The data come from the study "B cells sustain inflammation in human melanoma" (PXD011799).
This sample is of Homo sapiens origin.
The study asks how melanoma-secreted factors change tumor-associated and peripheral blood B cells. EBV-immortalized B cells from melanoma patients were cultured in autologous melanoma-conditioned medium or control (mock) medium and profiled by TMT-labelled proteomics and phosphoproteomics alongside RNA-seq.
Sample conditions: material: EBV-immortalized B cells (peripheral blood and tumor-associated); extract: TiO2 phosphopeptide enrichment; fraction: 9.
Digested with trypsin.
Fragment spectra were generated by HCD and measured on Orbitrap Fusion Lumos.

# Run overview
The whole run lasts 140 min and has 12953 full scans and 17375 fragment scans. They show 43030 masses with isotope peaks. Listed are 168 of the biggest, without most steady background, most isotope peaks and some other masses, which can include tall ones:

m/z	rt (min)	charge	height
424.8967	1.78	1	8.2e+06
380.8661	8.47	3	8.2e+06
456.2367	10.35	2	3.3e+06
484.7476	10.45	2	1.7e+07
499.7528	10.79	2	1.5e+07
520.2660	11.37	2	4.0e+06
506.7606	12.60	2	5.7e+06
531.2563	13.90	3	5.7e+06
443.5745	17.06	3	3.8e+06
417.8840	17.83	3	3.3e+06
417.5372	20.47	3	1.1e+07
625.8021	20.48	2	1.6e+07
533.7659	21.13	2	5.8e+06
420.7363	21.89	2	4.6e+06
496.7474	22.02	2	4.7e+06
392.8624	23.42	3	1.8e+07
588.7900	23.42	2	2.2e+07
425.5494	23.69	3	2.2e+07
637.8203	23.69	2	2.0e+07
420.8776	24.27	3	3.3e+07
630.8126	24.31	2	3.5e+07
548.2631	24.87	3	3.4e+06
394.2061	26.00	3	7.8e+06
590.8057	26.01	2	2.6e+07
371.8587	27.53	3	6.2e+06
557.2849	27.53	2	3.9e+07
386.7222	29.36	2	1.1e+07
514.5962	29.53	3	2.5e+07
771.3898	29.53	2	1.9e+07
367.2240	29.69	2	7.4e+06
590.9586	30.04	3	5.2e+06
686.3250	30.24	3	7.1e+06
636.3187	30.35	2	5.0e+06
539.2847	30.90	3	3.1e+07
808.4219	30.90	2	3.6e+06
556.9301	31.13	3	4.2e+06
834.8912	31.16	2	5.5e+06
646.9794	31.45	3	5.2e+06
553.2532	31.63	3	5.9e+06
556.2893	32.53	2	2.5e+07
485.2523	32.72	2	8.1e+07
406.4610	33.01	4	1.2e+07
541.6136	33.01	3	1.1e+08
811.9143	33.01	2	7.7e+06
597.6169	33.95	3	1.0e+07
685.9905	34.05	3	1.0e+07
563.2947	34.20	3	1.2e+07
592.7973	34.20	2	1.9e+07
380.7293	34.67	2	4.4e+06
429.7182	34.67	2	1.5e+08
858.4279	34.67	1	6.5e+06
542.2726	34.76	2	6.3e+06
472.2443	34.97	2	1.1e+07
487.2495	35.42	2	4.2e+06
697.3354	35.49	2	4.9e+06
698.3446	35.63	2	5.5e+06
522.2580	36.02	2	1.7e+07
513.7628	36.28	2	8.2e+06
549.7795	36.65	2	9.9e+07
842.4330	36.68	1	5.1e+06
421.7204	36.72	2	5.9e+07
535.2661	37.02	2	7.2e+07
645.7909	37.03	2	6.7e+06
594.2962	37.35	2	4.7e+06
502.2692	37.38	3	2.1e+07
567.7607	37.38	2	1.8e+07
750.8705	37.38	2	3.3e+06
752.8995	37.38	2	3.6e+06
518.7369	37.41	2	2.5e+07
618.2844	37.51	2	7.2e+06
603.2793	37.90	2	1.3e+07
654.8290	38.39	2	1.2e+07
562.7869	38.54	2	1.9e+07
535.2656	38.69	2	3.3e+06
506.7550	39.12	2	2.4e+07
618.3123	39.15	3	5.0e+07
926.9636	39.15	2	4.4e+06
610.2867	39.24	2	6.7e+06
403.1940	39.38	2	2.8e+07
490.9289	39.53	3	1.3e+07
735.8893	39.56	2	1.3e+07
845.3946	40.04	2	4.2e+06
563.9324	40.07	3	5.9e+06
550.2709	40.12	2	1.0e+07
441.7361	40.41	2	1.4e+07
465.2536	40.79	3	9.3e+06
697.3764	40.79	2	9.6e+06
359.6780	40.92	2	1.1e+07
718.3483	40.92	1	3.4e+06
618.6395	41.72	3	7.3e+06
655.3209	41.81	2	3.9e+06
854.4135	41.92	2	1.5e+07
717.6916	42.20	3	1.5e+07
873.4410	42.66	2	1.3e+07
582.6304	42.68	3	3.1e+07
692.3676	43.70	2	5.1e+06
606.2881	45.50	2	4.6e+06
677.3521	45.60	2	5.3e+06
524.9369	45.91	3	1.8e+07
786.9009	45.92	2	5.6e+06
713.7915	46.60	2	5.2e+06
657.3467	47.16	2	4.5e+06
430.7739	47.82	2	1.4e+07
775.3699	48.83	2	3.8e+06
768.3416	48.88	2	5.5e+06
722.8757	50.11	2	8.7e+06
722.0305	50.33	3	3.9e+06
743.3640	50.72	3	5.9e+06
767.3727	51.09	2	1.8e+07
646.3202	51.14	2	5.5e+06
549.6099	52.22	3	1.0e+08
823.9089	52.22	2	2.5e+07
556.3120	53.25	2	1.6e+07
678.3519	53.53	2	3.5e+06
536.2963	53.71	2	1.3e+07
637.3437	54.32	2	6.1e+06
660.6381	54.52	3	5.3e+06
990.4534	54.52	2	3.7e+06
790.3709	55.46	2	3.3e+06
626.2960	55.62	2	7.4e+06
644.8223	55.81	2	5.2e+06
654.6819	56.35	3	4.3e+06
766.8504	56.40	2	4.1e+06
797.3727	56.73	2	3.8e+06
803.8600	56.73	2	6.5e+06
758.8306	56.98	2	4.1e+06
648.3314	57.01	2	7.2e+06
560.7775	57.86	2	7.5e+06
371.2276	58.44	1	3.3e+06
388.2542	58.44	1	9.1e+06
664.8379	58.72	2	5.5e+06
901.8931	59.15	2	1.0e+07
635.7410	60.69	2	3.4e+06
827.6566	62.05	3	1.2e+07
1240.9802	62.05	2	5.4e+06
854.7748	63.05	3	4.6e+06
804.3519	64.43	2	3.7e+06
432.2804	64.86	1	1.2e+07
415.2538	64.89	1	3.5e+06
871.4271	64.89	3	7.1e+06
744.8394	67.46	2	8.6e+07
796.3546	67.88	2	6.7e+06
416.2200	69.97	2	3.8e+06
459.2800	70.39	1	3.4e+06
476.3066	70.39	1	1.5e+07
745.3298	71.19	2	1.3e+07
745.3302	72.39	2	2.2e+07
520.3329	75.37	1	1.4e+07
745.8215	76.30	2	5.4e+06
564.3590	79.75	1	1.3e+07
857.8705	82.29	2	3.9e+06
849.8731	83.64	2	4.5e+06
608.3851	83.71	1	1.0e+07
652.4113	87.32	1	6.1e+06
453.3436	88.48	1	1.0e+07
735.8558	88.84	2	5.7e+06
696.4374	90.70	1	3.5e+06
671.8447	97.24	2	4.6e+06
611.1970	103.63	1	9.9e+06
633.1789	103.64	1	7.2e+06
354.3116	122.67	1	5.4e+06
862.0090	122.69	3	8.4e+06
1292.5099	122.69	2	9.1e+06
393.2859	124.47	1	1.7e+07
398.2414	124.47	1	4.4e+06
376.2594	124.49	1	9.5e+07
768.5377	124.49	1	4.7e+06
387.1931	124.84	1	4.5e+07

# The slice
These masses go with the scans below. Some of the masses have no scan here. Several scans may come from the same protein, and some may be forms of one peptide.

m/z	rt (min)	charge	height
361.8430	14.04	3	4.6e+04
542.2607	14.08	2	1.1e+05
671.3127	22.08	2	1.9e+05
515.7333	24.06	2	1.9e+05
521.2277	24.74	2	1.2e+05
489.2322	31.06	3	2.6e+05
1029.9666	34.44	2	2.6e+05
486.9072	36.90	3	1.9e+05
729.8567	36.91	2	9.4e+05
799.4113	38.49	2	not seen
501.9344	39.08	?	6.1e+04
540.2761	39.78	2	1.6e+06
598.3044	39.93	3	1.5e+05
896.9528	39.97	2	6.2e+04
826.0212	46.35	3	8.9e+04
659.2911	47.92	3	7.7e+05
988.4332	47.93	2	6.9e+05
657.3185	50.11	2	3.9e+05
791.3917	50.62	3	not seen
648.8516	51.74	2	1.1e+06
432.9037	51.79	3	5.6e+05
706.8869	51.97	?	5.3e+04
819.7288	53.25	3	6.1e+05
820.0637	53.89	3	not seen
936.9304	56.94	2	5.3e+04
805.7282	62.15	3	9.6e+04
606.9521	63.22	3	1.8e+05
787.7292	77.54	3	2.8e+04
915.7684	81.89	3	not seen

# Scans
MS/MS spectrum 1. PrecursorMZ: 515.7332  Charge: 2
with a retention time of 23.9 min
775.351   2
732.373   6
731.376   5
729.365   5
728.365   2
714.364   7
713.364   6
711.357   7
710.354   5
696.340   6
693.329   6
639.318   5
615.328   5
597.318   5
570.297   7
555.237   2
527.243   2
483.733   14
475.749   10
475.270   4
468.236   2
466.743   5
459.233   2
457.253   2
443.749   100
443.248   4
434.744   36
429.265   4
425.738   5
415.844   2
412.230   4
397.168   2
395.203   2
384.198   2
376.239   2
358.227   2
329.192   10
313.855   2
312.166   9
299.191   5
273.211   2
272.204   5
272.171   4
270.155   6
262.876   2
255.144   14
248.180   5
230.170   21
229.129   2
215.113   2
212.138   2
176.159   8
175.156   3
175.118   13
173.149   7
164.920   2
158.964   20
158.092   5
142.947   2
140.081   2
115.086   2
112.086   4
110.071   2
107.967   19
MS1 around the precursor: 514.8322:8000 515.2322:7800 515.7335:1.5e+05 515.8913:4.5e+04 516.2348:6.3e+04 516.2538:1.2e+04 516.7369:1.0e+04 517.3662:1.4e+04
First choice: (+229.16)-S(+79.97)SAM(+15.99)GPR (85%)
Labelled peaks:
775.351   2 (?)
732.373   6 (?)
731.376   5 (?)
729.365   5 (?)
728.365   2 (?)
714.364   7 (?)
713.364   6 (?)
711.357   7 (?)
710.354   5 (?)
696.340   6 (?)
693.329   6 (?)
639.318   5 (?)
615.328   5 (?)
597.318   5 (?)
570.297   7 (y6-CH4SO)
555.237   2 (b3)
527.243   2 (a3)
483.733   14 (p-CH4SO 2+)
475.749   10 (?)
475.270   4 (?)
468.236   2 (?)
466.743   5 (p-H3PO4 2+)
459.233   2 (?)
457.253   2 (?)
443.749   100 (?)
443.248   4 (?)
434.744   36 (?)
429.265   4 (?)
425.738   5 (?)
415.844   2 (?)
412.230   4 (y4-CH4SO)
397.168   2 (b1)
395.203   2 (?)
384.198   2 (?)
376.239   2 (?)
358.227   2 (?)
329.192   10 (y3)
313.855   2 (?)
312.166   9 (y3-NH3)
299.191   5 (?)
273.211   2 (?)
272.204   5 (?)
272.171   4 (y2)
270.155   6 (?)
262.876   2 (?)
255.144   14 (y2-NH3)
248.180   5 (?)
230.170   21 (tag ion)
229.129   2 (?)
215.113   2 (?)
212.138   2 (?)
176.159   8 (?)
175.156   3 (?)
175.118   13 (y1)
173.149   7 (?)
164.920   2 (?)
158.964   20 (?)
158.092   5 (y1-NH3)
142.947   2 (?)
140.081   2 (?)
115.086   2 (?)
112.086   4 (Imm-R-NH3)
110.071   2 (?)
107.967   19 (?)

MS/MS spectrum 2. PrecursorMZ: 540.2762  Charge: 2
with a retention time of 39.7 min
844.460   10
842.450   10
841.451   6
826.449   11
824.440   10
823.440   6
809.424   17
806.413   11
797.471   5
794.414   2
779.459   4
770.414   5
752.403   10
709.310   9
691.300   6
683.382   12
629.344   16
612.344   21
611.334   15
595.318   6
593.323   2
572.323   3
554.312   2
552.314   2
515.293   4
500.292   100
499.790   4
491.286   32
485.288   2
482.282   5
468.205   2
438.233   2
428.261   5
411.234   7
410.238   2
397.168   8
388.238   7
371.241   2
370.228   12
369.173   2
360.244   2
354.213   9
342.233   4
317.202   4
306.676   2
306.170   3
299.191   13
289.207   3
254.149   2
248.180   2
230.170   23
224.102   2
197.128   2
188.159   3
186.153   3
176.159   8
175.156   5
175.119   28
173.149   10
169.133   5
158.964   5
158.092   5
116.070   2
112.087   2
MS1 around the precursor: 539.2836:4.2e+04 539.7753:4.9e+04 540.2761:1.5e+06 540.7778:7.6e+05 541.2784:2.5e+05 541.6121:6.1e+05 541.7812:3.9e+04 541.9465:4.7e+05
First choice: (+229.16)-S(+79.97)APSGPVR (99%)
Labelled peaks:
844.460   10 (?)
842.450   10 (?)
841.451   6 (?)
826.449   11 (?)
824.440   10 (?)
823.440   6 (?)
809.424   17 (?)
806.413   11 (?)
797.471   5 (?)
794.414   2 (?)
779.459   4 (?)
770.414   5 (?)
752.403   10 (?)
709.310   9 (b5)
691.300   6 (b5-H2O)
683.382   12 (y7)
629.344   16 (?)
612.344   21 (y6)
611.334   15 (b5-H3PO4)
595.318   6 (y6-NH3)
593.323   2 (?)
572.323   3 (?)
554.312   2 (b4-H3PO4)
552.314   2 (?)
515.293   4 (y5)
500.292   100 (?)
499.790   4 (?)
491.286   32 (p-H3PO4 2+)
485.288   2 (?)
482.282   5 (?)
468.205   2 (b2)
438.233   2 (int(PSGPV))
428.261   5 (y4)
411.234   7 (y4-NH3)
410.238   2 (?)
397.168   8 (b1)
388.238   7 (?)
371.241   2 (y3)
370.228   12 (b2-H3PO4)
369.173   2 (a1)
360.244   2 (?)
354.213   9 (y3-NH3)
342.233   4 (?)
317.202   4 (?)
306.676   2 (y6 2+)
306.170   3 (?)
299.191   13 (?)
289.207   3 (?)
254.149   2 (int(GPV))
248.180   2 (?)
230.170   23 (tag ion)
224.102   2 (?)
197.128   2 (?)
188.159   3 (?)
186.153   3 (?)
176.159   8 (?)
175.156   5 (?)
175.119   28 (y1)
173.149   10 (?)
169.133   5 (?)
158.964   5 (?)
158.092   5 (y1-NH3)
116.070   2 (?)
112.087   2 (Imm-R-NH3)

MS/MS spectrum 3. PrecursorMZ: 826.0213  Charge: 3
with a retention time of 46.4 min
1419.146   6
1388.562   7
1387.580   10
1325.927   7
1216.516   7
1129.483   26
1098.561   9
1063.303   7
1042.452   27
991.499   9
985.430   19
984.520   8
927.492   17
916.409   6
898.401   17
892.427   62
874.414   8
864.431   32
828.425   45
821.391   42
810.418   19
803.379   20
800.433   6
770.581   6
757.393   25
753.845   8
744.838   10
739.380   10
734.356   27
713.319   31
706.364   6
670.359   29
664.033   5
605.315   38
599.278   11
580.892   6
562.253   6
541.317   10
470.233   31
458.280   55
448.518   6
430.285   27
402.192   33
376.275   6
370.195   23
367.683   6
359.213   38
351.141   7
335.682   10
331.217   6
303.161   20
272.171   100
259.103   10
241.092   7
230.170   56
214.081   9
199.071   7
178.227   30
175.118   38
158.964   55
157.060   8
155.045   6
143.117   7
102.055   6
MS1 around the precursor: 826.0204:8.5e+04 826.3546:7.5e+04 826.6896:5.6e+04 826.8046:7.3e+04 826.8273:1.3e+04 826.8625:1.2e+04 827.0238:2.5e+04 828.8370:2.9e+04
First choice: (+229.16)-EVM(+15.99)ESAVGNSSGSGQNEES(+79.97)PR (99%)
Labelled peaks:
1419.146   6 (?)
1388.562   7 (?)
1387.580   10 (y14-H3PO4)
1325.927   7 (?)
1216.516   7 (y12-H3PO4)
1129.483   26 (y11-H3PO4)
1098.561   9 (b9-CH4SO)
1063.303   7 (?)
1042.452   27 (y10-H3PO4)
991.499   9 (b7)
985.430   19 (y9-H3PO4)
984.520   8 (b8-CH4SO)
927.492   17 (b7-CH4SO)
916.409   6 (?)
898.401   17 (y8-H3PO4)
892.427   62 (b6)
874.414   8 (b6-H2O)
864.431   32 (a6)
828.425   45 (b6-CH4SO)
821.391   42 (b5)
810.418   19 (?)
803.379   20 (b5-H2O)
800.433   6 (?)
770.581   6 (?)
757.393   25 (b5-CH4SO)
753.845   8 (?)
744.838   10 (?)
739.380   10 (?)
734.356   27 (b4)
713.319   31 (y6-H3PO4)
706.364   6 (a4)
670.359   29 (b4-CH4SO)
664.033   5 (?)
605.315   38 (b3)
599.278   11 (y5-H3PO4)
580.892   6 (?)
562.253   6 (?)
541.317   10 (b3-CH4SO)
470.233   31 (y4-H3PO4)
458.280   55 (b2)
448.518   6 (?)
430.285   27 (a2)
402.192   33 (?)
376.275   6 (?)
370.195   23 (?)
367.683   6 (?)
359.213   38 (b1)
351.141   7 (?)
335.682   10 (?)
331.217   6 (a1)
303.161   20 (?)
272.171   100 (y2)
259.103   10 (int(GNS))
241.092   7 (int(GNS-H2O))
230.170   56 (tag ion)
214.081   9 (?)
199.071   7 (?)
178.227   30 (?)
175.118   38 (y1)
158.964   55 (?)
157.060   8 (?)
155.045   6 (?)
143.117   7 (?)
102.055   6 (Imm-E)

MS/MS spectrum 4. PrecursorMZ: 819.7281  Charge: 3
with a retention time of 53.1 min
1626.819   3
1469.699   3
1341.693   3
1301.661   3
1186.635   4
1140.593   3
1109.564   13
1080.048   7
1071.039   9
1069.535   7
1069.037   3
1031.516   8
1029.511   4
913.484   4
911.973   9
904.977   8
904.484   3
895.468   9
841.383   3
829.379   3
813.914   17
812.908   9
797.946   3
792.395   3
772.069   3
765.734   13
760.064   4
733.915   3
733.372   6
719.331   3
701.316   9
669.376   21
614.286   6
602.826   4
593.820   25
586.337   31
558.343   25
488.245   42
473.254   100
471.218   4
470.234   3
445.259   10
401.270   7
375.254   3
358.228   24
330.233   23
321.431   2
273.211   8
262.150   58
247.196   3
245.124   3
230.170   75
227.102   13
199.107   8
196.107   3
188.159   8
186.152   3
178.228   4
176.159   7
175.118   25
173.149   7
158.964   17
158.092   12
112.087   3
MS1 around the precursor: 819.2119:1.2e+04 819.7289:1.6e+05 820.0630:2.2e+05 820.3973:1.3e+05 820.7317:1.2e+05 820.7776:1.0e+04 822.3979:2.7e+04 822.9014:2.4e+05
First choice: (+229.16)-QDIM(+15.99)PEVDK(+229.16)QSGS(+79.97)PESR (98%)
Labelled peaks:
1626.819   3 (y13-H3PO4)
1469.699   3 (?)
1341.693   3 (?)
1301.661   3 (y10-H3PO4)
1186.635   4 (y9-H3PO4)
1140.593   3 (?)
1109.564   13 (b8-CH4SO)
1080.048   7 (?)
1071.039   9 (?)
1069.535   7 (?)
1069.037   3 (?)
1031.516   8 (?)
1029.511   4 (?)
913.484   4 (?)
911.973   9 (?)
904.977   8 (?)
904.484   3 (?)
895.468   9 (b6-CH4SO)
841.383   3 (?)
829.379   3 (y8-H3PO4)
813.914   17 (y13-H3PO4 2+)
812.908   9 (?)
797.946   3 (?)
792.395   3 (?)
772.069   3 (?)
765.734   13 (?)
760.064   4 (?)
733.915   3 (?)
733.372   6 (b4)
719.331   3 (?)
701.316   9 (y7-H3PO4)
669.376   21 (b4-CH4SO)
614.286   6 (y6-H3PO4)
602.826   4 (?)
593.820   25 (y9-H3PO4 2+)
586.337   31 (b3)
558.343   25 (a3)
488.245   42 (y4)
473.254   100 (b2)
471.218   4 (y4-NH3)
470.234   3 (y4-H2O)
445.259   10 (a2)
401.270   7 (?)
375.254   3 (?)
358.228   24 (b1)
330.233   23 (a1)
321.431   2 (?)
273.211   8 (?)
262.150   58 (y2)
247.196   3 (?)
245.124   3 (y2-NH3)
230.170   75 (tag ion)
227.102   13 (int(PE))
199.107   8 (int(PE-CO))
196.107   3 (?)
188.159   8 (?)
186.152   3 (?)
178.228   4 (?)
176.159   7 (?)
175.118   25 (y1)
173.149   7 (?)
158.964   17 (?)
158.092   12 (y1-NH3)
112.087   3 (Imm-R-NH3)

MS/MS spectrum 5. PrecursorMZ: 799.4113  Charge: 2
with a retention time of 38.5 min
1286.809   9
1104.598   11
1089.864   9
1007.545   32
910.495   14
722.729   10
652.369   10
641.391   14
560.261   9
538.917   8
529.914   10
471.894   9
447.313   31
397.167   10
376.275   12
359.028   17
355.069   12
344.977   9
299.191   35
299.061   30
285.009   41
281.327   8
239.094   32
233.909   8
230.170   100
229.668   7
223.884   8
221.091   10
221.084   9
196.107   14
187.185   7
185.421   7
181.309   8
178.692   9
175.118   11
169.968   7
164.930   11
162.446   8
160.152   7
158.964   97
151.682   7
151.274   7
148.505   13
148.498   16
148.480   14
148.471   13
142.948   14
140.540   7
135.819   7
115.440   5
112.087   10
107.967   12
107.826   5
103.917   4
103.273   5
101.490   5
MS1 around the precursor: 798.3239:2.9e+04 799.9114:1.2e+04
First choice: (+229.16)-S(+79.97)PPPGPDGHAK(+229.16) (90%)
Labelled peaks:
1286.809   9 (?)
1104.598   11 (y9)
1089.864   9 (?)
1007.545   32 (y8)
910.495   14 (y7)
722.729   10 (?)
652.369   10 (?)
641.391   14 (y4)
560.261   9 (?)
538.917   8 (?)
529.914   10 (?)
471.894   9 (?)
447.313   31 (y2)
397.167   10 (b1)
376.275   12 (y1)
359.028   17 (?)
355.069   12 (?)
344.977   9 (?)
299.191   35 (?)
299.061   30 (?)
285.009   41 (?)
281.327   8 (?)
239.094   32 (?)
233.909   8 (?)
230.170   100 (tag ion)
229.668   7 (?)
223.884   8 (?)
221.091   10 (?)
221.084   9 (?)
196.107   14 (?)
187.185   7 (?)
185.421   7 (?)
181.309   8 (?)
178.692   9 (?)
175.118   11 (?)
169.968   7 (?)
164.930   11 (?)
162.446   8 (?)
160.152   7 (?)
158.964   97 (?)
151.682   7 (?)
151.274   7 (?)
148.505   13 (?)
148.498   16 (?)
148.480   14 (?)
148.471   13 (?)
142.948   14 (?)
140.540   7 (?)
135.819   7 (?)
115.440   5 (?)
112.087   10 (?)
107.967   12 (?)
107.826   5 (?)
103.917   4 (?)
103.273   5 (?)
101.490   5 (?)

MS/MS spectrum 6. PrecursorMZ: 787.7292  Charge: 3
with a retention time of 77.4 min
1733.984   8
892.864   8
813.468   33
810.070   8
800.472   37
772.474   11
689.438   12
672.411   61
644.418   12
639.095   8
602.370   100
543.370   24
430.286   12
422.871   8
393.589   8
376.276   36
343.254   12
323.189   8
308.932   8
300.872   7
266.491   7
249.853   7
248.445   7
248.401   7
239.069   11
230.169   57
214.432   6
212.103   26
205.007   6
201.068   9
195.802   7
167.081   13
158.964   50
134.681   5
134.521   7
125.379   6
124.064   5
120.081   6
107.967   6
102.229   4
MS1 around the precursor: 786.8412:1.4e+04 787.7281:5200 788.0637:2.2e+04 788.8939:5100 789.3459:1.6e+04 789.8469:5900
First choice: (+229.16)-ISLEQPPNGSDT(+79.97)PNPEK(+229.16) (70%); (+229.16)-ISLEQPPNGS(+79.97)DTPNPEK(+229.16) (25%)
The doubt is over which residue is modified.
Labelled peaks under the best match:
1733.984   8 (?)
892.864   8 (?)
813.468   33 (y5)
810.070   8 (?)
800.472   37 (b5)
772.474   11 (a5)
689.438   12 (?)
672.411   61 (b4)
644.418   12 (a4)
639.095   8 (?)
602.370   100 (y3)
543.370   24 (b3)
430.286   12 (b2)
422.871   8 (?)
393.589   8 (?)
376.276   36 (y1)
343.254   12 (b1)
323.189   8 (?)
308.932   8 (?)
300.872   7 (?)
266.491   7 (?)
249.853   7 (?)
248.445   7 (?)
248.401   7 (?)
239.069   11 (?)
230.169   57 (tag ion)
214.432   6 (?)
212.103   26 (int(PN))
205.007   6 (?)
201.068   9 (?)
195.802   7 (?)
167.081   13 (?)
158.964   50 (?)
134.681   5 (?)
134.521   7 (?)
125.379   6 (?)
124.064   5 (?)
120.081   6 (?)
107.967   6 (?)
102.229   4 (?)

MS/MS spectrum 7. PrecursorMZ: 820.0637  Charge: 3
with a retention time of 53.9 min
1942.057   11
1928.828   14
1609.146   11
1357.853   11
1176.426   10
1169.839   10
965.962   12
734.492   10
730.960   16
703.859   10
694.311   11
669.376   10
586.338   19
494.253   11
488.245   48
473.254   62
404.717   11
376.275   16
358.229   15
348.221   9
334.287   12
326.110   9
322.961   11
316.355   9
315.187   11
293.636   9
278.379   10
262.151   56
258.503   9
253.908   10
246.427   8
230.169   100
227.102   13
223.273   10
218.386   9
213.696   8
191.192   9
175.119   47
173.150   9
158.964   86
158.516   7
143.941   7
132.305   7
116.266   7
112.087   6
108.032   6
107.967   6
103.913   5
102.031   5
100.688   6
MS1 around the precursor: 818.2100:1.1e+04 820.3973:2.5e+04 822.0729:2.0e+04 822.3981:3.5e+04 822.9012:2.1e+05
First choice: (+229.16)-QDIM(+15.99)PEVDK(+229.16)QSGS(+79.97)PESR with an M+1 precursor (60%); (+229.16)-QDIM(+15.99)PEVDK(+229.16)QS(+79.97)GSPESR with an M+1 precursor (10%)
The doubt is over which residue is modified.
Labelled peaks under the best match:
1942.057   11 (?)
1928.828   14 (?)
1609.146   11 (?)
1357.853   11 (?)
1176.426   10 (?)
1169.839   10 (?)
965.962   12 (?)
734.492   10 (?)
730.960   16 (?)
703.859   10 (?)
694.311   11 (?)
669.376   10 (b4-CH4SO)
586.338   19 (b3)
494.253   11 (?)
488.245   48 (y4)
473.254   62 (b2)
404.717   11 (?)
376.275   16 (?)
358.229   15 (b1)
348.221   9 (?)
334.287   12 (?)
326.110   9 (?)
322.961   11 (?)
316.355   9 (?)
315.187   11 (?)
293.636   9 (?)
278.379   10 (?)
262.151   56 (y2)
258.503   9 (?)
253.908   10 (?)
246.427   8 (?)
230.169   100 (tag ion)
227.102   13 (?)
223.273   10 (?)
218.386   9 (?)
213.696   8 (?)
191.192   9 (?)
175.119   47 (y1)
173.150   9 (?)
158.964   86 (?)
158.516   7 (?)
143.941   7 (?)
132.305   7 (?)
116.266   7 (?)
112.087   6 (Imm-R-NH3)
108.032   6 (?)
107.967   6 (?)
103.913   5 (?)
102.031   5 (?)
100.688   6 (?)

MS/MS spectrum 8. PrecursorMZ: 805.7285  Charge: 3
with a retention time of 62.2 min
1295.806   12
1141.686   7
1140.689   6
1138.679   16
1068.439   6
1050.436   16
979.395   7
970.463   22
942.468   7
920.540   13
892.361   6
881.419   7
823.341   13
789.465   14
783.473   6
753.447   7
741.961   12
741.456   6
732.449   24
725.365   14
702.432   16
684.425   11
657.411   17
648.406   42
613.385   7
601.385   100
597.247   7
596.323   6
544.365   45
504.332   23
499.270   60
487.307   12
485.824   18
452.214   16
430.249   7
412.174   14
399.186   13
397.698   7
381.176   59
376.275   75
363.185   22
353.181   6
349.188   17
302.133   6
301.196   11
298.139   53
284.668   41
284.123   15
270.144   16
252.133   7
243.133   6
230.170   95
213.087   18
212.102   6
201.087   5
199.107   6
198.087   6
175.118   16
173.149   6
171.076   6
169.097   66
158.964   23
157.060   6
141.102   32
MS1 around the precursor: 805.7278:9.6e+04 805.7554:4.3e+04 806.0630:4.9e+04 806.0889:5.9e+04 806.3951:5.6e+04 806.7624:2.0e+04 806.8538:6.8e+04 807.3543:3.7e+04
First choice: (+229.16)-AES(+79.97)PESSAIESTQSTPQK(+229.16) (99%)
Labelled peaks:
1295.806   12 (?)
1141.686   7 (?)
1140.689   6 (?)
1138.679   16 (?)
1068.439   6 (b8)
1050.436   16 (b8-H2O)
979.395   7 (b7-H2O)
970.463   22 (b8-H3PO4)
942.468   7 (?)
920.540   13 (?)
892.361   6 (b6-H2O)
881.419   7 (?)
823.341   13 (b5)
789.465   14 (y5)
783.473   6 (?)
753.447   7 (?)
741.961   12 (?)
741.456   6 (?)
732.449   24 (?)
725.365   14 (b5-H3PO4)
702.432   16 (y4)
684.425   11 (y4-H2O)
657.411   17 (?)
648.406   42 (?)
613.385   7 (?)
601.385   100 (y3)
597.247   7 (b3)
596.323   6 (b4-H3PO4)
544.365   45 (?)
504.332   23 (y2)
499.270   60 (b3-H3PO4)
487.307   12 (y2-NH3)
485.824   18 (?)
452.214   16 (?)
430.249   7 (b2)
412.174   14 (?)
399.186   13 (?)
397.698   7 (?)
381.176   59 (?)
376.275   75 (y1)
363.185   22 (?)
353.181   6 (?)
349.188   17 (?)
302.133   6 (?)
301.196   11 (y3 2+)
298.139   53 (?)
284.668   41 (?)
284.123   15 (?)
270.144   16 (?)
252.133   7 (?)
243.133   6 (?)
230.170   95 (tag ion)
213.087   18 (?)
212.102   6 (?)
201.087   5 (?)
199.107   6 (?)
198.087   6 (?)
175.118   16 (?)
173.149   6 (?)
171.076   6 (?)
169.097   66 (?)
158.964   23 (?)
157.060   6 (?)
141.102   32 (?)

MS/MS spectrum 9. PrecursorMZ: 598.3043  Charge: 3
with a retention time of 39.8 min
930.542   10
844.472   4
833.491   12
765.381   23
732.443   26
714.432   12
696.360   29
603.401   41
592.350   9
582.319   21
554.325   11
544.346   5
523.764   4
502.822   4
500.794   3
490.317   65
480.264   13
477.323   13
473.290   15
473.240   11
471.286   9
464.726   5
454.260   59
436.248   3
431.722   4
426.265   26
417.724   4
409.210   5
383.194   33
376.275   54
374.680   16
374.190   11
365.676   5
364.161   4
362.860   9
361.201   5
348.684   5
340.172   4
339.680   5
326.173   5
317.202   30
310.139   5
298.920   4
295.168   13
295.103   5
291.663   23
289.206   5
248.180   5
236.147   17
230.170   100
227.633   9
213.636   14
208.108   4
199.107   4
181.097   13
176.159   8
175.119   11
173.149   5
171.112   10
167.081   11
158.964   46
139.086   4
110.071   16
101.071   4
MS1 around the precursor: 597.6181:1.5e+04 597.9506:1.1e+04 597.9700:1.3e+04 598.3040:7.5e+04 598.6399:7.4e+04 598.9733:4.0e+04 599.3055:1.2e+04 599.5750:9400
First choice: (+229.16)-SHQNS(+79.97)PTELNK(+229.16) (99%)
Labelled peaks:
930.542   10 (y6)
844.472   4 (?)
833.491   12 (y5)
765.381   23 (b5-H3PO4)
732.443   26 (y4)
714.432   12 (y4-H2O)
696.360   29 (b4)
603.401   41 (y3)
592.350   9 (?)
582.319   21 (b3)
554.325   11 (a3)
544.346   5 (?)
523.764   4 (?)
502.822   4 (?)
500.794   3 (?)
490.317   65 (y2)
480.264   13 (?)
477.323   13 (?)
473.290   15 (y2-NH3)
473.240   11 (?)
471.286   9 (?)
464.726   5 (?)
454.260   59 (b2)
436.248   3 (b2-H2O)
431.722   4 (b6-H3PO4 2+)
426.265   26 (a2)
417.724   4 (?)
409.210   5 (?)
383.194   33 (b5-H3PO4 2+)
376.275   54 (y1)
374.680   16 (?)
374.190   11 (?)
365.676   5 (?)
364.161   4 (?)
362.860   9 (?)
361.201   5 (?)
348.684   5 (b4 2+)
340.172   4 (b4-NH3 2+)
339.680   5 (b4-H2O 2+)
326.173   5 (?)
317.202   30 (b1)
310.139   5 (?)
298.920   4 (?)
295.168   13 (?)
295.103   5 (?)
291.663   23 (b3 2+)
289.206   5 (a1)
248.180   5 (?)
236.147   17 (?)
230.170   100 (tag ion)
227.633   9 (b2 2+)
213.636   14 (?)
208.108   4 (?)
199.107   4 (int(PT))
181.097   13 (int(PT-H2O))
176.159   8 (?)
175.119   11 (?)
173.149   5 (?)
171.112   10 (int(PT-CO))
167.081   11 (?)
158.964   46 (?)
139.086   4 (?)
110.071   16 (Imm-H)
101.071   4 (Imm-Q)

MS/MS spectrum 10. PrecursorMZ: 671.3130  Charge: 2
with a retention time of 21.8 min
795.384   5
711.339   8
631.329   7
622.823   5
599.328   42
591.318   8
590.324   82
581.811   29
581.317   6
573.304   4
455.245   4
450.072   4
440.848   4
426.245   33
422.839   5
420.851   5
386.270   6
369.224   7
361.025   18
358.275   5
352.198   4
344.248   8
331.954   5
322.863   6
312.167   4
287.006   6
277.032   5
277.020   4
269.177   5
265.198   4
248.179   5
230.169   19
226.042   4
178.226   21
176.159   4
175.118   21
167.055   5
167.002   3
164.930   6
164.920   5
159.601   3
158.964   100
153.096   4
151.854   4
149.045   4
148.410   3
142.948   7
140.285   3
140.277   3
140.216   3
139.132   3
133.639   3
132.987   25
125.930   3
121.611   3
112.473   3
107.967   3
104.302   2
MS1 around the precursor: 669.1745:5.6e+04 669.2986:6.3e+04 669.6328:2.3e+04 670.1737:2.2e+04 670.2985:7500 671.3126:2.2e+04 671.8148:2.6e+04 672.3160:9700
First choice: (+229.16)-RM(+15.99)S(+79.97)SEGPPR (45%); (+229.16)-RM(+15.99)SS(+79.97)EGPPR (40%)
The doubt is over which residue is modified.
Labelled peaks under the best match:
795.384   5 (?)
711.339   8 (y7-H3PO4)
631.329   7 (?)
622.823   5 (?)
599.328   42 (?)
591.318   8 (?)
590.324   82 (?)
581.811   29 (?)
581.317   6 (?)
573.304   4 (?)
455.245   4 (?)
450.072   4 (?)
440.848   4 (?)
426.245   33 (y4)
422.839   5 (?)
420.851   5 (?)
386.270   6 (b1)
369.224   7 (y3)
361.025   18 (?)
358.275   5 (a1)
352.198   4 (y3-NH3)
344.248   8 (?)
331.954   5 (?)
322.863   6 (?)
312.167   4 (?)
287.006   6 (?)
277.032   5 (?)
277.020   4 (?)
269.177   5 (?)
265.198   4 (?)
248.179   5 (?)
230.169   19 (tag ion)
226.042   4 (?)
178.226   21 (?)
176.159   4 (?)
175.118   21 (y1)
167.055   5 (?)
167.002   3 (?)
164.930   6 (?)
164.920   5 (?)
159.601   3 (?)
158.964   100 (?)
153.096   4 (?)
151.854   4 (?)
149.045   4 (?)
148.410   3 (?)
142.948   7 (?)
140.285   3 (?)
140.277   3 (?)
140.216   3 (?)
139.132   3 (?)
133.639   3 (?)
132.987   25 (?)
125.930   3 (?)
121.611   3 (?)
112.473   3 (?)
107.967   3 (?)
104.302   2 (?)

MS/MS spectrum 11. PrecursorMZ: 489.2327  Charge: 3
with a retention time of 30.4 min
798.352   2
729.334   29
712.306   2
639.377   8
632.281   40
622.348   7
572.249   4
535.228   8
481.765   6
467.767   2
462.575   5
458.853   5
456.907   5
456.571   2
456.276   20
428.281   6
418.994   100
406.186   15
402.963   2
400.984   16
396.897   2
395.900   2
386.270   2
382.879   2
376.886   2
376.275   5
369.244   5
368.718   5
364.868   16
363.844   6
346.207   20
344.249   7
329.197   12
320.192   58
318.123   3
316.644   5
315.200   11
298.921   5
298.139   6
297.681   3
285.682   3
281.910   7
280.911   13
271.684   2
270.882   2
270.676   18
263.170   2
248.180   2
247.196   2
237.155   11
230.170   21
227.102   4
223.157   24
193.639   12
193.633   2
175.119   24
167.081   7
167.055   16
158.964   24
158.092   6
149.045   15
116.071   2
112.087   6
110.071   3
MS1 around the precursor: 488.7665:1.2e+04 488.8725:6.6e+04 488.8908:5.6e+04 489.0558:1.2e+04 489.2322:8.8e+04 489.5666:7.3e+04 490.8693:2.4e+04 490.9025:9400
First choice: (+229.16)-RSPS(+79.97)PPEAC(+57.02)R (99%)
Labelled peaks:
798.352   2 (y7-H3PO4)
729.334   29 (y6)
712.306   2 (y6-NH3)
639.377   8 (b4-H3PO4)
632.281   40 (y5)
622.348   7 (?)
572.249   4 (?)
535.228   8 (y4)
481.765   6 (b7-H3PO4 2+)
467.767   2 (?)
462.575   5 (?)
458.853   5 (?)
456.907   5 (?)
456.571   2 (p-H3PO4 3+)
456.276   20 (b2-NH3)
428.281   6 (?)
418.994   100 (?)
406.186   15 (y3)
402.963   2 (?)
400.984   16 (?)
396.897   2 (?)
395.900   2 (?)
386.270   2 (b1)
382.879   2 (?)
376.886   2 (?)
376.275   5 (?)
369.244   5 (?)
368.718   5 (b5-H3PO4 2+)
364.868   16 (?)
363.844   6 (?)
346.207   20 (?)
344.249   7 (?)
329.197   12 (?)
320.192   58 (b4-H3PO4 2+)
318.123   3 (y2-NH3)
316.644   5 (y5 2+)
315.200   11 (?)
298.921   5 (?)
298.139   6 (int(PEA))
297.681   3 (?)
285.682   3 (b3 2+)
281.910   7 (?)
280.911   13 (?)
271.684   2 (?)
270.882   2 (?)
270.676   18 (?)
263.170   2 (?)
248.180   2 (?)
247.196   2 (?)
237.155   11 (b2 2+)
230.170   21 (tag ion)
227.102   4 (?)
223.157   24 (?)
193.639   12 (b1 2+)
193.633   2 (?)
175.119   24 (y1)
167.081   7 (?)
167.055   16 (?)
158.964   24 (?)
158.092   6 (y1-NH3)
149.045   15 (?)
116.071   2 (?)
112.087   6 (Imm-R-NH3)
110.071   3 (?)

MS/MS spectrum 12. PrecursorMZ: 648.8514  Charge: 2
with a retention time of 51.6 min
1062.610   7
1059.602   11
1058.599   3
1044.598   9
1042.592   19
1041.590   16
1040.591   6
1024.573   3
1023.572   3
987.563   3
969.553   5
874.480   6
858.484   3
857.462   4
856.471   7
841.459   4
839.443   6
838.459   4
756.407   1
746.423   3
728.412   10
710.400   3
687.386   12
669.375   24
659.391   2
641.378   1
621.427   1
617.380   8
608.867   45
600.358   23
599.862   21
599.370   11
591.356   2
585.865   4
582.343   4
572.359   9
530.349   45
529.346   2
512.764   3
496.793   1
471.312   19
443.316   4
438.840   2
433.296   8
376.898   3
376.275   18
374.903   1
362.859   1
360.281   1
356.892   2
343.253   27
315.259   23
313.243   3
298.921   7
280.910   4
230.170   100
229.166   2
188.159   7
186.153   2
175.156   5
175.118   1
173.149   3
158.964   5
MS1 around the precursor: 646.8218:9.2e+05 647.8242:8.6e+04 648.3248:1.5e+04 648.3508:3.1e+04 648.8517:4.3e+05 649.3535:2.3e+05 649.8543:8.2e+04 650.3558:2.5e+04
First choice: (+229.16)-IQES(+79.97)PGK(+229.16) (99%)
Labelled peaks:
1062.610   7 (?)
1059.602   11 (?)
1058.599   3 (?)
1044.598   9 (?)
1042.592   19 (?)
1041.590   16 (?)
1040.591   6 (?)
1024.573   3 (?)
1023.572   3 (?)
987.563   3 (?)
969.553   5 (?)
874.480   6 (?)
858.484   3 (?)
857.462   4 (?)
856.471   7 (y6-H3PO4)
841.459   4 (?)
839.443   6 (?)
838.459   4 (?)
756.407   1 (?)
746.423   3 (?)
728.412   10 (y5-H3PO4)
710.400   3 (?)
687.386   12 (?)
669.375   24 (b4-H3PO4)
659.391   2 (?)
641.378   1 (?)
621.427   1 (?)
617.380   8 (?)
608.867   45 (?)
600.358   23 (b3)
599.862   21 (p-H3PO4 2+)
599.370   11 (y4-H3PO4)
591.356   2 (?)
585.865   4 (?)
582.343   4 (b3-H2O)
572.359   9 (a3)
530.349   45 (y3)
529.346   2 (?)
512.764   3 (?)
496.793   1 (?)
471.312   19 (b2)
443.316   4 (a2)
438.840   2 (?)
433.296   8 (y2)
376.898   3 (?)
376.275   18 (y1)
374.903   1 (?)
362.859   1 (?)
360.281   1 (?)
356.892   2 (?)
343.253   27 (b1)
315.259   23 (a1)
313.243   3 (?)
298.921   7 (?)
280.910   4 (?)
230.170   100 (tag ion)
229.166   2 (?)
188.159   7 (?)
186.153   2 (?)
175.156   5 (?)
175.118   1 (?)
173.149   3 (?)
158.964   5 (?)

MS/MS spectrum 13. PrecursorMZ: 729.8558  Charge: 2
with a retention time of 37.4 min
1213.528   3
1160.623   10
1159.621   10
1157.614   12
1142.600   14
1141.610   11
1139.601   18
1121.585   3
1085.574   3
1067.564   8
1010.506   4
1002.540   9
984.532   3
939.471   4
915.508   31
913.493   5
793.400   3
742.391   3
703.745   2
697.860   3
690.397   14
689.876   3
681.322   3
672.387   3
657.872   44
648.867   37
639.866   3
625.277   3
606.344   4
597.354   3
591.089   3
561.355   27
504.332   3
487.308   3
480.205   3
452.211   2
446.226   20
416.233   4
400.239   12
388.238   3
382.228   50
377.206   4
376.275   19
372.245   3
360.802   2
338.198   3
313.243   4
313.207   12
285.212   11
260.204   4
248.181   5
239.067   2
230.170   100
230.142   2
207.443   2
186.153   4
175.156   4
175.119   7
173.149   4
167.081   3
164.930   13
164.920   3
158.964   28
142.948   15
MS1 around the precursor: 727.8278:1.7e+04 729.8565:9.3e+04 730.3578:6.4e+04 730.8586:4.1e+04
First choice: (+229.16)-M(+15.99)S(+79.97)PQEGQK(+229.16) (99%)
Labelled peaks:
1213.528   3 (?)
1160.623   10 (?)
1159.621   10 (?)
1157.614   12 (?)
1142.600   14 (?)
1141.610   11 (?)
1139.601   18 (?)
1121.585   3 (?)
1085.574   3 (?)
1067.564   8 (?)
1010.506   4 (?)
1002.540   9 (?)
984.532   3 (y7-H3PO4)
939.471   4 (?)
915.508   31 (y6)
913.493   5 (?)
793.400   3 (?)
742.391   3 (?)
703.745   2 (?)
697.860   3 (p-CH4SO 2+)
690.397   14 (y4)
689.876   3 (?)
681.322   3 (?)
672.387   3 (y4-H2O)
657.872   44 (?)
648.867   37 (?)
639.866   3 (?)
625.277   3 (?)
606.344   4 (?)
597.354   3 (?)
591.089   3 (?)
561.355   27 (y3)
504.332   3 (y2)
487.308   3 (y2-NH3)
480.205   3 (b2-CH4SO)
452.211   2 (?)
446.226   20 (b2-H3PO4)
416.233   4 (?)
400.239   12 (?)
388.238   3 (?)
382.228   50 (?)
377.206   4 (b1)
376.275   19 (y1)
372.245   3 (?)
360.802   2 (?)
338.198   3 (?)
313.243   4 (?)
313.207   12 (?)
285.212   11 (?)
260.204   4 (?)
248.181   5 (?)
239.067   2 (?)
230.170   100 (tag ion)
230.142   2 (?)
207.443   2 (?)
186.153   4 (?)
175.156   4 (?)
175.119   7 (?)
173.149   4 (?)
167.081   3 (?)
164.930   13 (?)
164.920   3 (?)
158.964   28 (?)
142.948   15 (?)

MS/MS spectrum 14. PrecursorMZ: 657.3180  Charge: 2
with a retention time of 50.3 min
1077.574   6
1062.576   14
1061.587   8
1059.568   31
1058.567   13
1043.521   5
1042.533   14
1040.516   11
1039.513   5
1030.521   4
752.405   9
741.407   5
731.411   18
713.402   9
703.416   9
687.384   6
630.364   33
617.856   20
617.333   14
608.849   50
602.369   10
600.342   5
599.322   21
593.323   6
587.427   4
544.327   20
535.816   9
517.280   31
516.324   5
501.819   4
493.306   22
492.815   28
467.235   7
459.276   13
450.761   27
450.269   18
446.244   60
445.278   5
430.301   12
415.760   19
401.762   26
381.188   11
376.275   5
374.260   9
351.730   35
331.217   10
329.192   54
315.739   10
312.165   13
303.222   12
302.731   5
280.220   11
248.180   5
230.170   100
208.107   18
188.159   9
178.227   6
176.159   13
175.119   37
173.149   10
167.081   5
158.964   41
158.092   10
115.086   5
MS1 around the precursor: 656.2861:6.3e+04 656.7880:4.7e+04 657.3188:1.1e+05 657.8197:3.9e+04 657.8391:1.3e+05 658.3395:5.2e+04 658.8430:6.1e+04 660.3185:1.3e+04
First choice: (+229.16)-TDALTSS(+79.97)PGR (90%); (+229.16)-TDALTS(+79.97)SPGR (10%)
The doubt is over which residue is modified.
Labelled peaks under the best match:
1077.574   6 (?)
1062.576   14 (?)
1061.587   8 (?)
1059.568   31 (?)
1058.567   13 (?)
1043.521   5 (?)
1042.533   14 (?)
1040.516   11 (?)
1039.513   5 (?)
1030.521   4 (?)
752.405   9 (?)
741.407   5 (?)
731.411   18 (b5)
713.402   9 (b5-H2O)
703.416   9 (a5)
687.384   6 (?)
630.364   33 (b4)
617.856   20 (?)
617.333   14 (?)
608.849   50 (?)
602.369   10 (a4)
600.342   5 (?)
599.322   21 (?)
593.323   6 (?)
587.427   4 (?)
544.327   20 (?)
535.816   9 (?)
517.280   31 (b3)
516.324   5 (?)
501.819   4 (?)
493.306   22 (?)
492.815   28 (?)
467.235   7 (?)
459.276   13 (?)
450.761   27 (?)
450.269   18 (?)
446.244   60 (b2)
445.278   5 (?)
430.301   12 (?)
415.760   19 (?)
401.762   26 (?)
381.188   11 (?)
376.275   5 (?)
374.260   9 (?)
351.730   35 (?)
331.217   10 (b1)
329.192   54 (y3)
315.739   10 (?)
312.165   13 (y3-NH3)
303.222   12 (a1)
302.731   5 (?)
280.220   11 (?)
248.180   5 (?)
230.170   100 (tag ion)
208.107   18 (?)
188.159   9 (?)
178.227   6 (?)
176.159   13 (?)
175.119   37 (y1)
173.149   10 (?)
167.081   5 (?)
158.964   41 (?)
158.092   10 (y1-NH3)
115.086   5 (?)

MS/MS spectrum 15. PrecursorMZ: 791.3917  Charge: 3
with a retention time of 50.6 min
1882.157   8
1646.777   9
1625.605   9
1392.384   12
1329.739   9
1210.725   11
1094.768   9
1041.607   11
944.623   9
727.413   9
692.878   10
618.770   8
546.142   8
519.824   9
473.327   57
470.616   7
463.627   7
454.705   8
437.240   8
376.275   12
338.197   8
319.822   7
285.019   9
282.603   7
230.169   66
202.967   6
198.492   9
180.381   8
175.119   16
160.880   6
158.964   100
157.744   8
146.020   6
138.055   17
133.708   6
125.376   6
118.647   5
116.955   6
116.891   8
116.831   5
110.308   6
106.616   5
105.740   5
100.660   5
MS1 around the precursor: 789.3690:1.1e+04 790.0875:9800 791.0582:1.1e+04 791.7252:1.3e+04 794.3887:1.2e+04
First choice: none found

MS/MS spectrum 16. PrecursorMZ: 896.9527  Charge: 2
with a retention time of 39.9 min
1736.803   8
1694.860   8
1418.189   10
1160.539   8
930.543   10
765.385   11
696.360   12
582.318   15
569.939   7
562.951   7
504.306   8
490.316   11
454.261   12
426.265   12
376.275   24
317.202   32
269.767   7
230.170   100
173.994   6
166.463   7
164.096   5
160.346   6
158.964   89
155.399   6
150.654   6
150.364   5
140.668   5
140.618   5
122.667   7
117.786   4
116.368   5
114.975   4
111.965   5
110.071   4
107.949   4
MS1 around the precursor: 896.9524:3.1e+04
The same neutral mass as scan 9, at another charge and at about the same time. Shared peaks include scan 9's b1, b2, b3, b4, y1, y2 and y6.
First choice: (+229.16)-SHQNS(+79.97)PTELNK(+229.16) (99%)
Labelled peaks:
1736.803   8 (?)
1694.860   8 (?)
1418.189   10 (?)
1160.539   8 (?)
930.543   10 (y6)
765.385   11 (b5-H3PO4)
696.360   12 (b4)
582.318   15 (b3)
569.939   7 (?)
562.951   7 (?)
504.306   8 (?)
490.316   11 (y2)
454.261   12 (b2)
426.265   12 (a2)
376.275   24 (y1)
317.202   32 (b1)
269.767   7 (?)
230.170   100 (tag ion)
173.994   6 (?)
166.463   7 (?)
164.096   5 (?)
160.346   6 (?)
158.964   89 (?)
155.399   6 (?)
150.654   6 (?)
150.364   5 (?)
140.668   5 (?)
140.618   5 (?)
122.667   7 (?)
117.786   4 (?)
116.368   5 (?)
114.975   4 (?)
111.965   5 (?)
110.071   4 (Imm-H)
107.949   4 (?)

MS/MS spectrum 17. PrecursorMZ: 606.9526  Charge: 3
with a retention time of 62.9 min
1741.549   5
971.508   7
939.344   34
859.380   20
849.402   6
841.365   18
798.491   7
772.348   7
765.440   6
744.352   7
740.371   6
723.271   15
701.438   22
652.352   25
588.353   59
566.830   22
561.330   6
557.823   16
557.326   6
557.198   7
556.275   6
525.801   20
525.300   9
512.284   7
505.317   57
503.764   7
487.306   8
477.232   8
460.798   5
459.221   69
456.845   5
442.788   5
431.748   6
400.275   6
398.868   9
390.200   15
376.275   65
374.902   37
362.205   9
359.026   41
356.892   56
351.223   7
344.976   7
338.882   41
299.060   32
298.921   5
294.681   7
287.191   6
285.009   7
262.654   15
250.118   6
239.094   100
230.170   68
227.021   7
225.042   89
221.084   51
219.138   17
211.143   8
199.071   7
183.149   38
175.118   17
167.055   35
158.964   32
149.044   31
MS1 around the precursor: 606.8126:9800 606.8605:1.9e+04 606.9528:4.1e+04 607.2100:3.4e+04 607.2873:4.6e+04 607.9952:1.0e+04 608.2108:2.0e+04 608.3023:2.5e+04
First choice: (+229.16)-C(+57.02)S(+79.97)PSESPLM(+15.99)EK(+229.16) (98%)
Labelled peaks:
1741.549   5 (?)
971.508   7 (?)
939.344   34 (b6-H2O)
859.380   20 (b6-H3PO4)
849.402   6 (?)
841.365   18 (?)
798.491   7 (y5-CH4SO)
772.348   7 (b5-H3PO4)
765.440   6 (y4)
744.352   7 (?)
740.371   6 (?)
723.271   15 (b4-H2O)
701.438   22 (y4-CH4SO)
652.352   25 (y3)
588.353   59 (y3-CH4SO)
566.830   22 (?)
561.330   6 (?)
557.823   16 (?)
557.326   6 (?)
557.198   7 (b2)
556.275   6 (b3-H3PO4)
525.801   20 (?)
525.300   9 (?)
512.284   7 (?)
505.317   57 (y2)
503.764   7 (?)
487.306   8 (y2-H2O)
477.232   8 (?)
460.798   5 (?)
459.221   69 (b2-H3PO4)
456.845   5 (?)
442.788   5 (?)
431.748   6 (y5 2+)
400.275   6 (?)
398.868   9 (?)
390.200   15 (b1)
376.275   65 (y1)
374.902   37 (?)
362.205   9 (a1)
359.026   41 (?)
356.892   56 (?)
351.223   7 (?)
344.976   7 (?)
338.882   41 (?)
299.060   32 (?)
298.921   5 (?)
294.681   7 (?)
287.191   6 (?)
285.009   7 (?)
262.654   15 (?)
250.118   6 (?)
239.094   100 (?)
230.170   68 (tag ion)
227.021   7 (?)
225.042   89 (?)
221.084   51 (?)
219.138   17 (?)
211.143   8 (?)
199.071   7 (?)
183.149   38 (?)
175.118   17 (?)
167.055   35 (?)
158.964   32 (?)
149.044   31 (?)

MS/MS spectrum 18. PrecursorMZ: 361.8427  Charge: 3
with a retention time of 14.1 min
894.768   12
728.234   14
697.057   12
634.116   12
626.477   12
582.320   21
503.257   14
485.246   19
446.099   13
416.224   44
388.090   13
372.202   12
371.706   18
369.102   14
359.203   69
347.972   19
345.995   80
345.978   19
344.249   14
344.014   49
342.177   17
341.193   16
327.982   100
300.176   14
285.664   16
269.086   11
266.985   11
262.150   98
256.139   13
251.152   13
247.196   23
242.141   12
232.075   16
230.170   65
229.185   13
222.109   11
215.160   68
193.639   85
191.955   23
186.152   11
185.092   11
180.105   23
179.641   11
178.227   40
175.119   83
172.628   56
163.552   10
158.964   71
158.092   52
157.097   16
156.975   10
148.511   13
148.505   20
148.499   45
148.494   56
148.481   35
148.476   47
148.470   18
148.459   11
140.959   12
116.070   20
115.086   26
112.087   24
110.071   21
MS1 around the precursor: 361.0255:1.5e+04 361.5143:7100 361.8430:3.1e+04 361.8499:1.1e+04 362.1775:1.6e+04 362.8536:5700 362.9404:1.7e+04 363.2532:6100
First choice: (+229.16)-RDGS(+79.97)PSR (95%)
Labelled peaks:
894.768   12 (?)
728.234   14 (?)
697.057   12 (?)
634.116   12 (?)
626.477   12 (?)
582.320   21 (?)
503.257   14 (?)
485.246   19 (y5-H3PO4)
446.099   13 (?)
416.224   44 (?)
388.090   13 (?)
372.202   12 (?)
371.706   18 (?)
369.102   14 (?)
359.203   69 (y3)
347.972   19 (?)
345.995   80 (?)
345.978   19 (?)
344.249   14 (?)
344.014   49 (?)
342.177   17 (y3-NH3)
341.193   16 (y3-H2O)
327.982   100 (?)
300.176   14 (?)
285.664   16 (?)
269.086   11 (?)
266.985   11 (?)
262.150   98 (y2)
256.139   13 (?)
251.152   13 (b2 2+)
247.196   23 (?)
242.141   12 (?)
232.075   16 (?)
230.170   65 (tag ion)
229.185   13 (?)
222.109   11 (?)
215.160   68 (?)
193.639   85 (b1 2+)
191.955   23 (?)
186.152   11 (?)
185.092   11 (?)
180.105   23 (y3 2+)
179.641   11 (?)
178.227   40 (?)
175.119   83 (y1)
172.628   56 (?)
163.552   10 (?)
158.964   71 (?)
158.092   52 (y1-NH3)
157.097   16 (?)
156.975   10 (?)
148.511   13 (?)
148.505   20 (?)
148.499   45 (?)
148.494   56 (?)
148.481   35 (?)
148.476   47 (?)
148.470   18 (?)
148.459   11 (?)
140.959   12 (?)
116.070   20 (?)
115.086   26 (?)
112.087   24 (Imm-R-NH3)
110.071   21 (?)

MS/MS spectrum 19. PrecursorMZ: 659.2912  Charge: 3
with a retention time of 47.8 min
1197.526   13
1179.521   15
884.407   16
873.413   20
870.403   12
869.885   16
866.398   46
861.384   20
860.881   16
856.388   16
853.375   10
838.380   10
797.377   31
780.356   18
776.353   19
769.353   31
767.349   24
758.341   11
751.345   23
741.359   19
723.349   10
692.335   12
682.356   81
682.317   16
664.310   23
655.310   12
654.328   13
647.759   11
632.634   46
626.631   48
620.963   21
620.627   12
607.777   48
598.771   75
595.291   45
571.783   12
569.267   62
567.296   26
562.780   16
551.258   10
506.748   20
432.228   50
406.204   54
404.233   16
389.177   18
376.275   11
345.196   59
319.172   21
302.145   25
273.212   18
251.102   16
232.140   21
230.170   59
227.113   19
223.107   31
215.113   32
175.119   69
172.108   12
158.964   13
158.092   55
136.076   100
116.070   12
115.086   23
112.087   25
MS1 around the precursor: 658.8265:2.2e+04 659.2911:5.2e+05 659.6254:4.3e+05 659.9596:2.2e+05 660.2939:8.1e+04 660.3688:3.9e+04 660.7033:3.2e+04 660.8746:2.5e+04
First choice: (+229.16)-DSYSSSRS(+79.97)DLYSSGR (98%)
Labelled peaks:
1197.526   13 (?)
1179.521   15 (?)
884.407   16 (?)
873.413   20 (?)
870.403   12 (?)
869.885   16 (?)
866.398   46 (y8-H3PO4)
861.384   20 (?)
860.881   16 (?)
856.388   16 (b6)
853.375   10 (?)
838.380   10 (b6-H2O)
797.377   31 (y7)
780.356   18 (y7-NH3)
776.353   19 (?)
769.353   31 (b5)
767.349   24 (y14-H3PO4 2+)
758.341   11 (?)
751.345   23 (b5-H2O)
741.359   19 (a5)
723.349   10 (?)
692.335   12 (?)
682.356   81 (y6)
682.317   16 (b4)
664.310   23 (b4-H2O)
655.310   12 (b10-H3PO4 2+)
654.328   13 (a4)
647.759   11 (b9 2+)
632.634   46 (?)
626.631   48 (p-H3PO4 3+)
620.963   21 (?)
620.627   12 (?)
607.777   48 (?)
598.771   75 (b9-H3PO4 2+)
595.291   45 (b3)
571.783   12 (?)
569.267   62 (y5)
567.296   26 (a3)
562.780   16 (?)
551.258   10 (y5-H2O)
506.748   20 (b7 2+)
432.228   50 (b2)
406.204   54 (y4)
404.233   16 (a2)
389.177   18 (y4-NH3)
376.275   11 (?)
345.196   59 (b1)
319.172   21 (y3)
302.145   25 (y3-NH3)
273.212   18 (?)
251.102   16 (int(SY))
232.140   21 (y2)
230.170   59 (tag ion)
227.113   19 (?)
223.107   31 (int(SY-CO))
215.113   32 (y2-NH3)
175.119   69 (y1)
172.108   12 (?)
158.964   13 (?)
158.092   55 (y1-NH3)
136.076   100 (Imm-Y)
116.070   12 (?)
115.086   23 (?)
112.087   25 (Imm-R-NH3)

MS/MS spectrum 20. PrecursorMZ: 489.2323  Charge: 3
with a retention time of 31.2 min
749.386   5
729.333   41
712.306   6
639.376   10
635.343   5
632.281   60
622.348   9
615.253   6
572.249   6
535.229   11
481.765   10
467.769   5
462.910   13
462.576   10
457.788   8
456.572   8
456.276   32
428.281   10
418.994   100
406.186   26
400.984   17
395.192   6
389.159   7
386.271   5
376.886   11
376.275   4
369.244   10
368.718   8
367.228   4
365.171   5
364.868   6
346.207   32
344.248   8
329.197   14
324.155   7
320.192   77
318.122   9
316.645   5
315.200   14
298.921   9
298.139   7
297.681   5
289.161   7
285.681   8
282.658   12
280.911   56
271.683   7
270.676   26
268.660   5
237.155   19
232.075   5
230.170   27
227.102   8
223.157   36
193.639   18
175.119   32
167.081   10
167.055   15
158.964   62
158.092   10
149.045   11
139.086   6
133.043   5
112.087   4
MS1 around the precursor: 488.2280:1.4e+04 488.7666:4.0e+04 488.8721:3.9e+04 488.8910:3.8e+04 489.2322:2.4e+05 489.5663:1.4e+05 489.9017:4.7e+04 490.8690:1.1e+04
The same precursor as scan 11. Shared peaks include that scan's b2 2+, b3 2+, y1, y3, y4, y5, y5 2+ and y6.
First choice: (+229.16)-RSPS(+79.97)PPEAC(+57.02)R (99%)
Labelled peaks:
749.386   5 (?)
729.333   41 (y6)
712.306   6 (y6-NH3)
639.376   10 (b4-H3PO4)
635.343   5 (?)
632.281   60 (y5)
622.348   9 (?)
615.253   6 (y5-NH3)
572.249   6 (?)
535.229   11 (y4)
481.765   10 (b7-H3PO4 2+)
467.769   5 (?)
462.910   13 (?)
462.576   10 (?)
457.788   8 (?)
456.572   8 (p-H3PO4 3+)
456.276   32 (b2-NH3)
428.281   10 (?)
418.994   100 (?)
406.186   26 (y3)
400.984   17 (?)
395.192   6 (int(PPEA))
389.159   7 (y3-NH3)
386.271   5 (b1)
376.886   11 (?)
376.275   4 (?)
369.244   10 (?)
368.718   8 (b5-H3PO4 2+)
367.228   4 (?)
365.171   5 (y6 2+)
364.868   6 (?)
346.207   32 (?)
344.248   8 (?)
329.197   14 (?)
324.155   7 (int(PPE))
320.192   77 (b4-H3PO4 2+)
318.122   9 (y2-NH3)
316.645   5 (y5 2+)
315.200   14 (?)
298.921   9 (?)
298.139   7 (int(PEA))
297.681   5 (?)
289.161   7 (?)
285.681   8 (b3 2+)
282.658   12 (?)
280.911   56 (?)
271.683   7 (?)
270.676   26 (?)
268.660   5 (?)
237.155   19 (b2 2+)
232.075   5 (?)
230.170   27 (tag ion)
227.102   8 (?)
223.157   36 (?)
193.639   18 (b1 2+)
175.119   32 (y1)
167.081   10 (?)
167.055   15 (?)
158.964   62 (?)
158.092   10 (y1-NH3)
149.045   11 (?)
139.086   6 (?)
133.043   5 (Imm-C(cam))
112.087   4 (Imm-R-NH3)

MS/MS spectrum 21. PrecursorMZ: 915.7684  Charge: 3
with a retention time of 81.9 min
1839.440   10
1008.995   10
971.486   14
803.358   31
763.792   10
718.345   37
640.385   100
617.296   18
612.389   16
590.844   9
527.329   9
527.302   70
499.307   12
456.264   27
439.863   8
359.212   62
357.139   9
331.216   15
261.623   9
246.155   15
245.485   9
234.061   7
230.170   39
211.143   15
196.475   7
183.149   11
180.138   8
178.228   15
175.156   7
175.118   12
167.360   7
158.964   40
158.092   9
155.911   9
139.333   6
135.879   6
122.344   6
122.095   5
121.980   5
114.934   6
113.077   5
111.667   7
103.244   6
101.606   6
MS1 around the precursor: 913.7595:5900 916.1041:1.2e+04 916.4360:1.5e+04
First choice: (+229.16)-EPALPLEPDSGGNTS(+79.97)PGVTANGEAR (70%); (+229.16)-EPALPLEPDS(+79.97)GGNTSPGVTANGEAR (10%); (+229.16)-EPALPLEPDSGGNT(+79.97)SPGVTANGEAR (5%)
The doubt is over which residue is modified.
Labelled peaks under the best match:
1839.440   10 (?)
1008.995   10 (?)
971.486   14 (y10)
803.358   31 (?)
763.792   10 (?)
718.345   37 (y7)
640.385   100 (b4)
617.296   18 (y6)
612.389   16 (a4)
590.844   9 (?)
527.329   9 (?)
527.302   70 (b3)
499.307   12 (a3)
456.264   27 (b2)
439.863   8 (?)
359.212   62 (b1)
357.139   9 (int(PDSG))
331.216   15 (a1)
261.623   9 (?)
246.155   15 (y2)
245.485   9 (?)
234.061   7 (?)
230.170   39 (tag ion)
211.143   15 (int(LP))
196.475   7 (?)
183.149   11 (int(LP-CO))
180.138   8 (?)
178.228   15 (?)
175.156   7 (?)
175.118   12 (y1)
167.360   7 (?)
158.964   40 (?)
158.092   9 (y1-NH3)
155.911   9 (?)
139.333   6 (?)
135.879   6 (?)
122.344   6 (?)
122.095   5 (?)
121.980   5 (?)
114.934   6 (?)
113.077   5 (?)
111.667   7 (?)
103.244   6 (?)
101.606   6 (?)

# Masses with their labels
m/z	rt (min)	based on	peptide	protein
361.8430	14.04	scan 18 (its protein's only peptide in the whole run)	(+229.16)-RDGS(+79.97)PSR	MAGI1 (rests on one peptide)
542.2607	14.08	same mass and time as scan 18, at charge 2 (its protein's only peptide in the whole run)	(+229.16)-RDGS(+79.97)PSR	MAGI1 (rests on one peptide)
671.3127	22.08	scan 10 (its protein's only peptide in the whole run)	(+229.16)-RM(+15.99)S(+79.97)SEGPPR (site uncertain)	ATXN2 (rests on one peptide)
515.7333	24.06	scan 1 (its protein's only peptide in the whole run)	(+229.16)-S(+79.97)SAM(+15.99)GPR	SH3BP5 (rests on one peptide)
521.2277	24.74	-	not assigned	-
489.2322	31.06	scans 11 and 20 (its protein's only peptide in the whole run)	(+229.16)-RSPS(+79.97)PPEAC(+57.02)R	IRF8 (rests on one peptide)
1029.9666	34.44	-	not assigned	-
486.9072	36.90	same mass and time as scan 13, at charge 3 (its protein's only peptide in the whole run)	(+229.16)-M(+15.99)S(+79.97)PQEGQK(+229.16)	TRIM22 (rests on one peptide)
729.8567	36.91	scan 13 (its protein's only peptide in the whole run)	(+229.16)-M(+15.99)S(+79.97)PQEGQK(+229.16)	TRIM22 (rests on one peptide)
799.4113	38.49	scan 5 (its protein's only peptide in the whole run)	(+229.16)-S(+79.97)PPPGPDGHAK(+229.16)	WDR4 (rests on one peptide)
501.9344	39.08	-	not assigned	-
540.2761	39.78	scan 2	(+229.16)-S(+79.97)APSGPVR	RBMX
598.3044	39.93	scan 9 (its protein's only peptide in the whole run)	(+229.16)-SHQNS(+79.97)PTELNK(+229.16)	RBL2 (rests on one peptide)
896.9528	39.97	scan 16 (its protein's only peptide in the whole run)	(+229.16)-SHQNS(+79.97)PTELNK(+229.16)	RBL2 (rests on one peptide)
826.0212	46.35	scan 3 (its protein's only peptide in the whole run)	(+229.16)-EVM(+15.99)ESAVGNSSGSGQNEES(+79.97)PR	FBXO28 (rests on one peptide)
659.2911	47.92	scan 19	(+229.16)-DSYSSSRS(+79.97)DLYSSGR	RBMX
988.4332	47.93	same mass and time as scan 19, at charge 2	(+229.16)-DSYSSSRS(+79.97)DLYSSGR	RBMX
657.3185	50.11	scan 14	(+229.16)-TDALTSS(+79.97)PGR (site uncertain)	MCM2
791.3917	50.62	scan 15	not assigned	-
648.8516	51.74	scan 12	(+229.16)-IQES(+79.97)PGK(+229.16)	MCM2
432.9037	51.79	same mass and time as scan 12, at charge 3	(+229.16)-IQES(+79.97)PGK(+229.16)	MCM2
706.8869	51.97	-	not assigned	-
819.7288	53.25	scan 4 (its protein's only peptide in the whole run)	(+229.16)-QDIM(+15.99)PEVDK(+229.16)QSGS(+79.97)PESR	NCOA7 (rests on one peptide)
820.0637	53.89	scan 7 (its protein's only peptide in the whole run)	(+229.16)-QDIM(+15.99)PEVDK(+229.16)QSGS(+79.97)PESR with an M+1 precursor (uncertain)	NCOA7, if the peptide is right (rests on one peptide)
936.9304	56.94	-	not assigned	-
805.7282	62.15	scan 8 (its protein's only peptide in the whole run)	(+229.16)-AES(+79.97)PESSAIESTQSTPQK(+229.16)	PDS5B (rests on one peptide)
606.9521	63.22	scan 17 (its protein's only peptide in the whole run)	(+229.16)-C(+57.02)S(+79.97)PSESPLM(+15.99)EK(+229.16)	SLC20A1 (rests on one peptide)
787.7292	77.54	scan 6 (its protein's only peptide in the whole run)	(+229.16)-ISLEQPPNGSDT(+79.97)PNPEK(+229.16) (site uncertain)	DDX20 (rests on one peptide)
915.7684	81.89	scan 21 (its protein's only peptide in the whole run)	(+229.16)-EPALPLEPDSGGNTS(+79.97)PGVTANGEAR (site uncertain)	ARHGEF2 (rests on one peptide)

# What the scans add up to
- Scans 2 and 19: 2 peptides of RNA-binding motif protein, X chromosome (RBMX, P38159). These scans cover residues 165-172 and 325-339 of its 391 residues.
- Scans 12 and 14: 2 peptides of DNA replication licensing factor MCM2 (MCM2, P49736). These scans cover residues 35-44 and 378-384 of its 904 residues.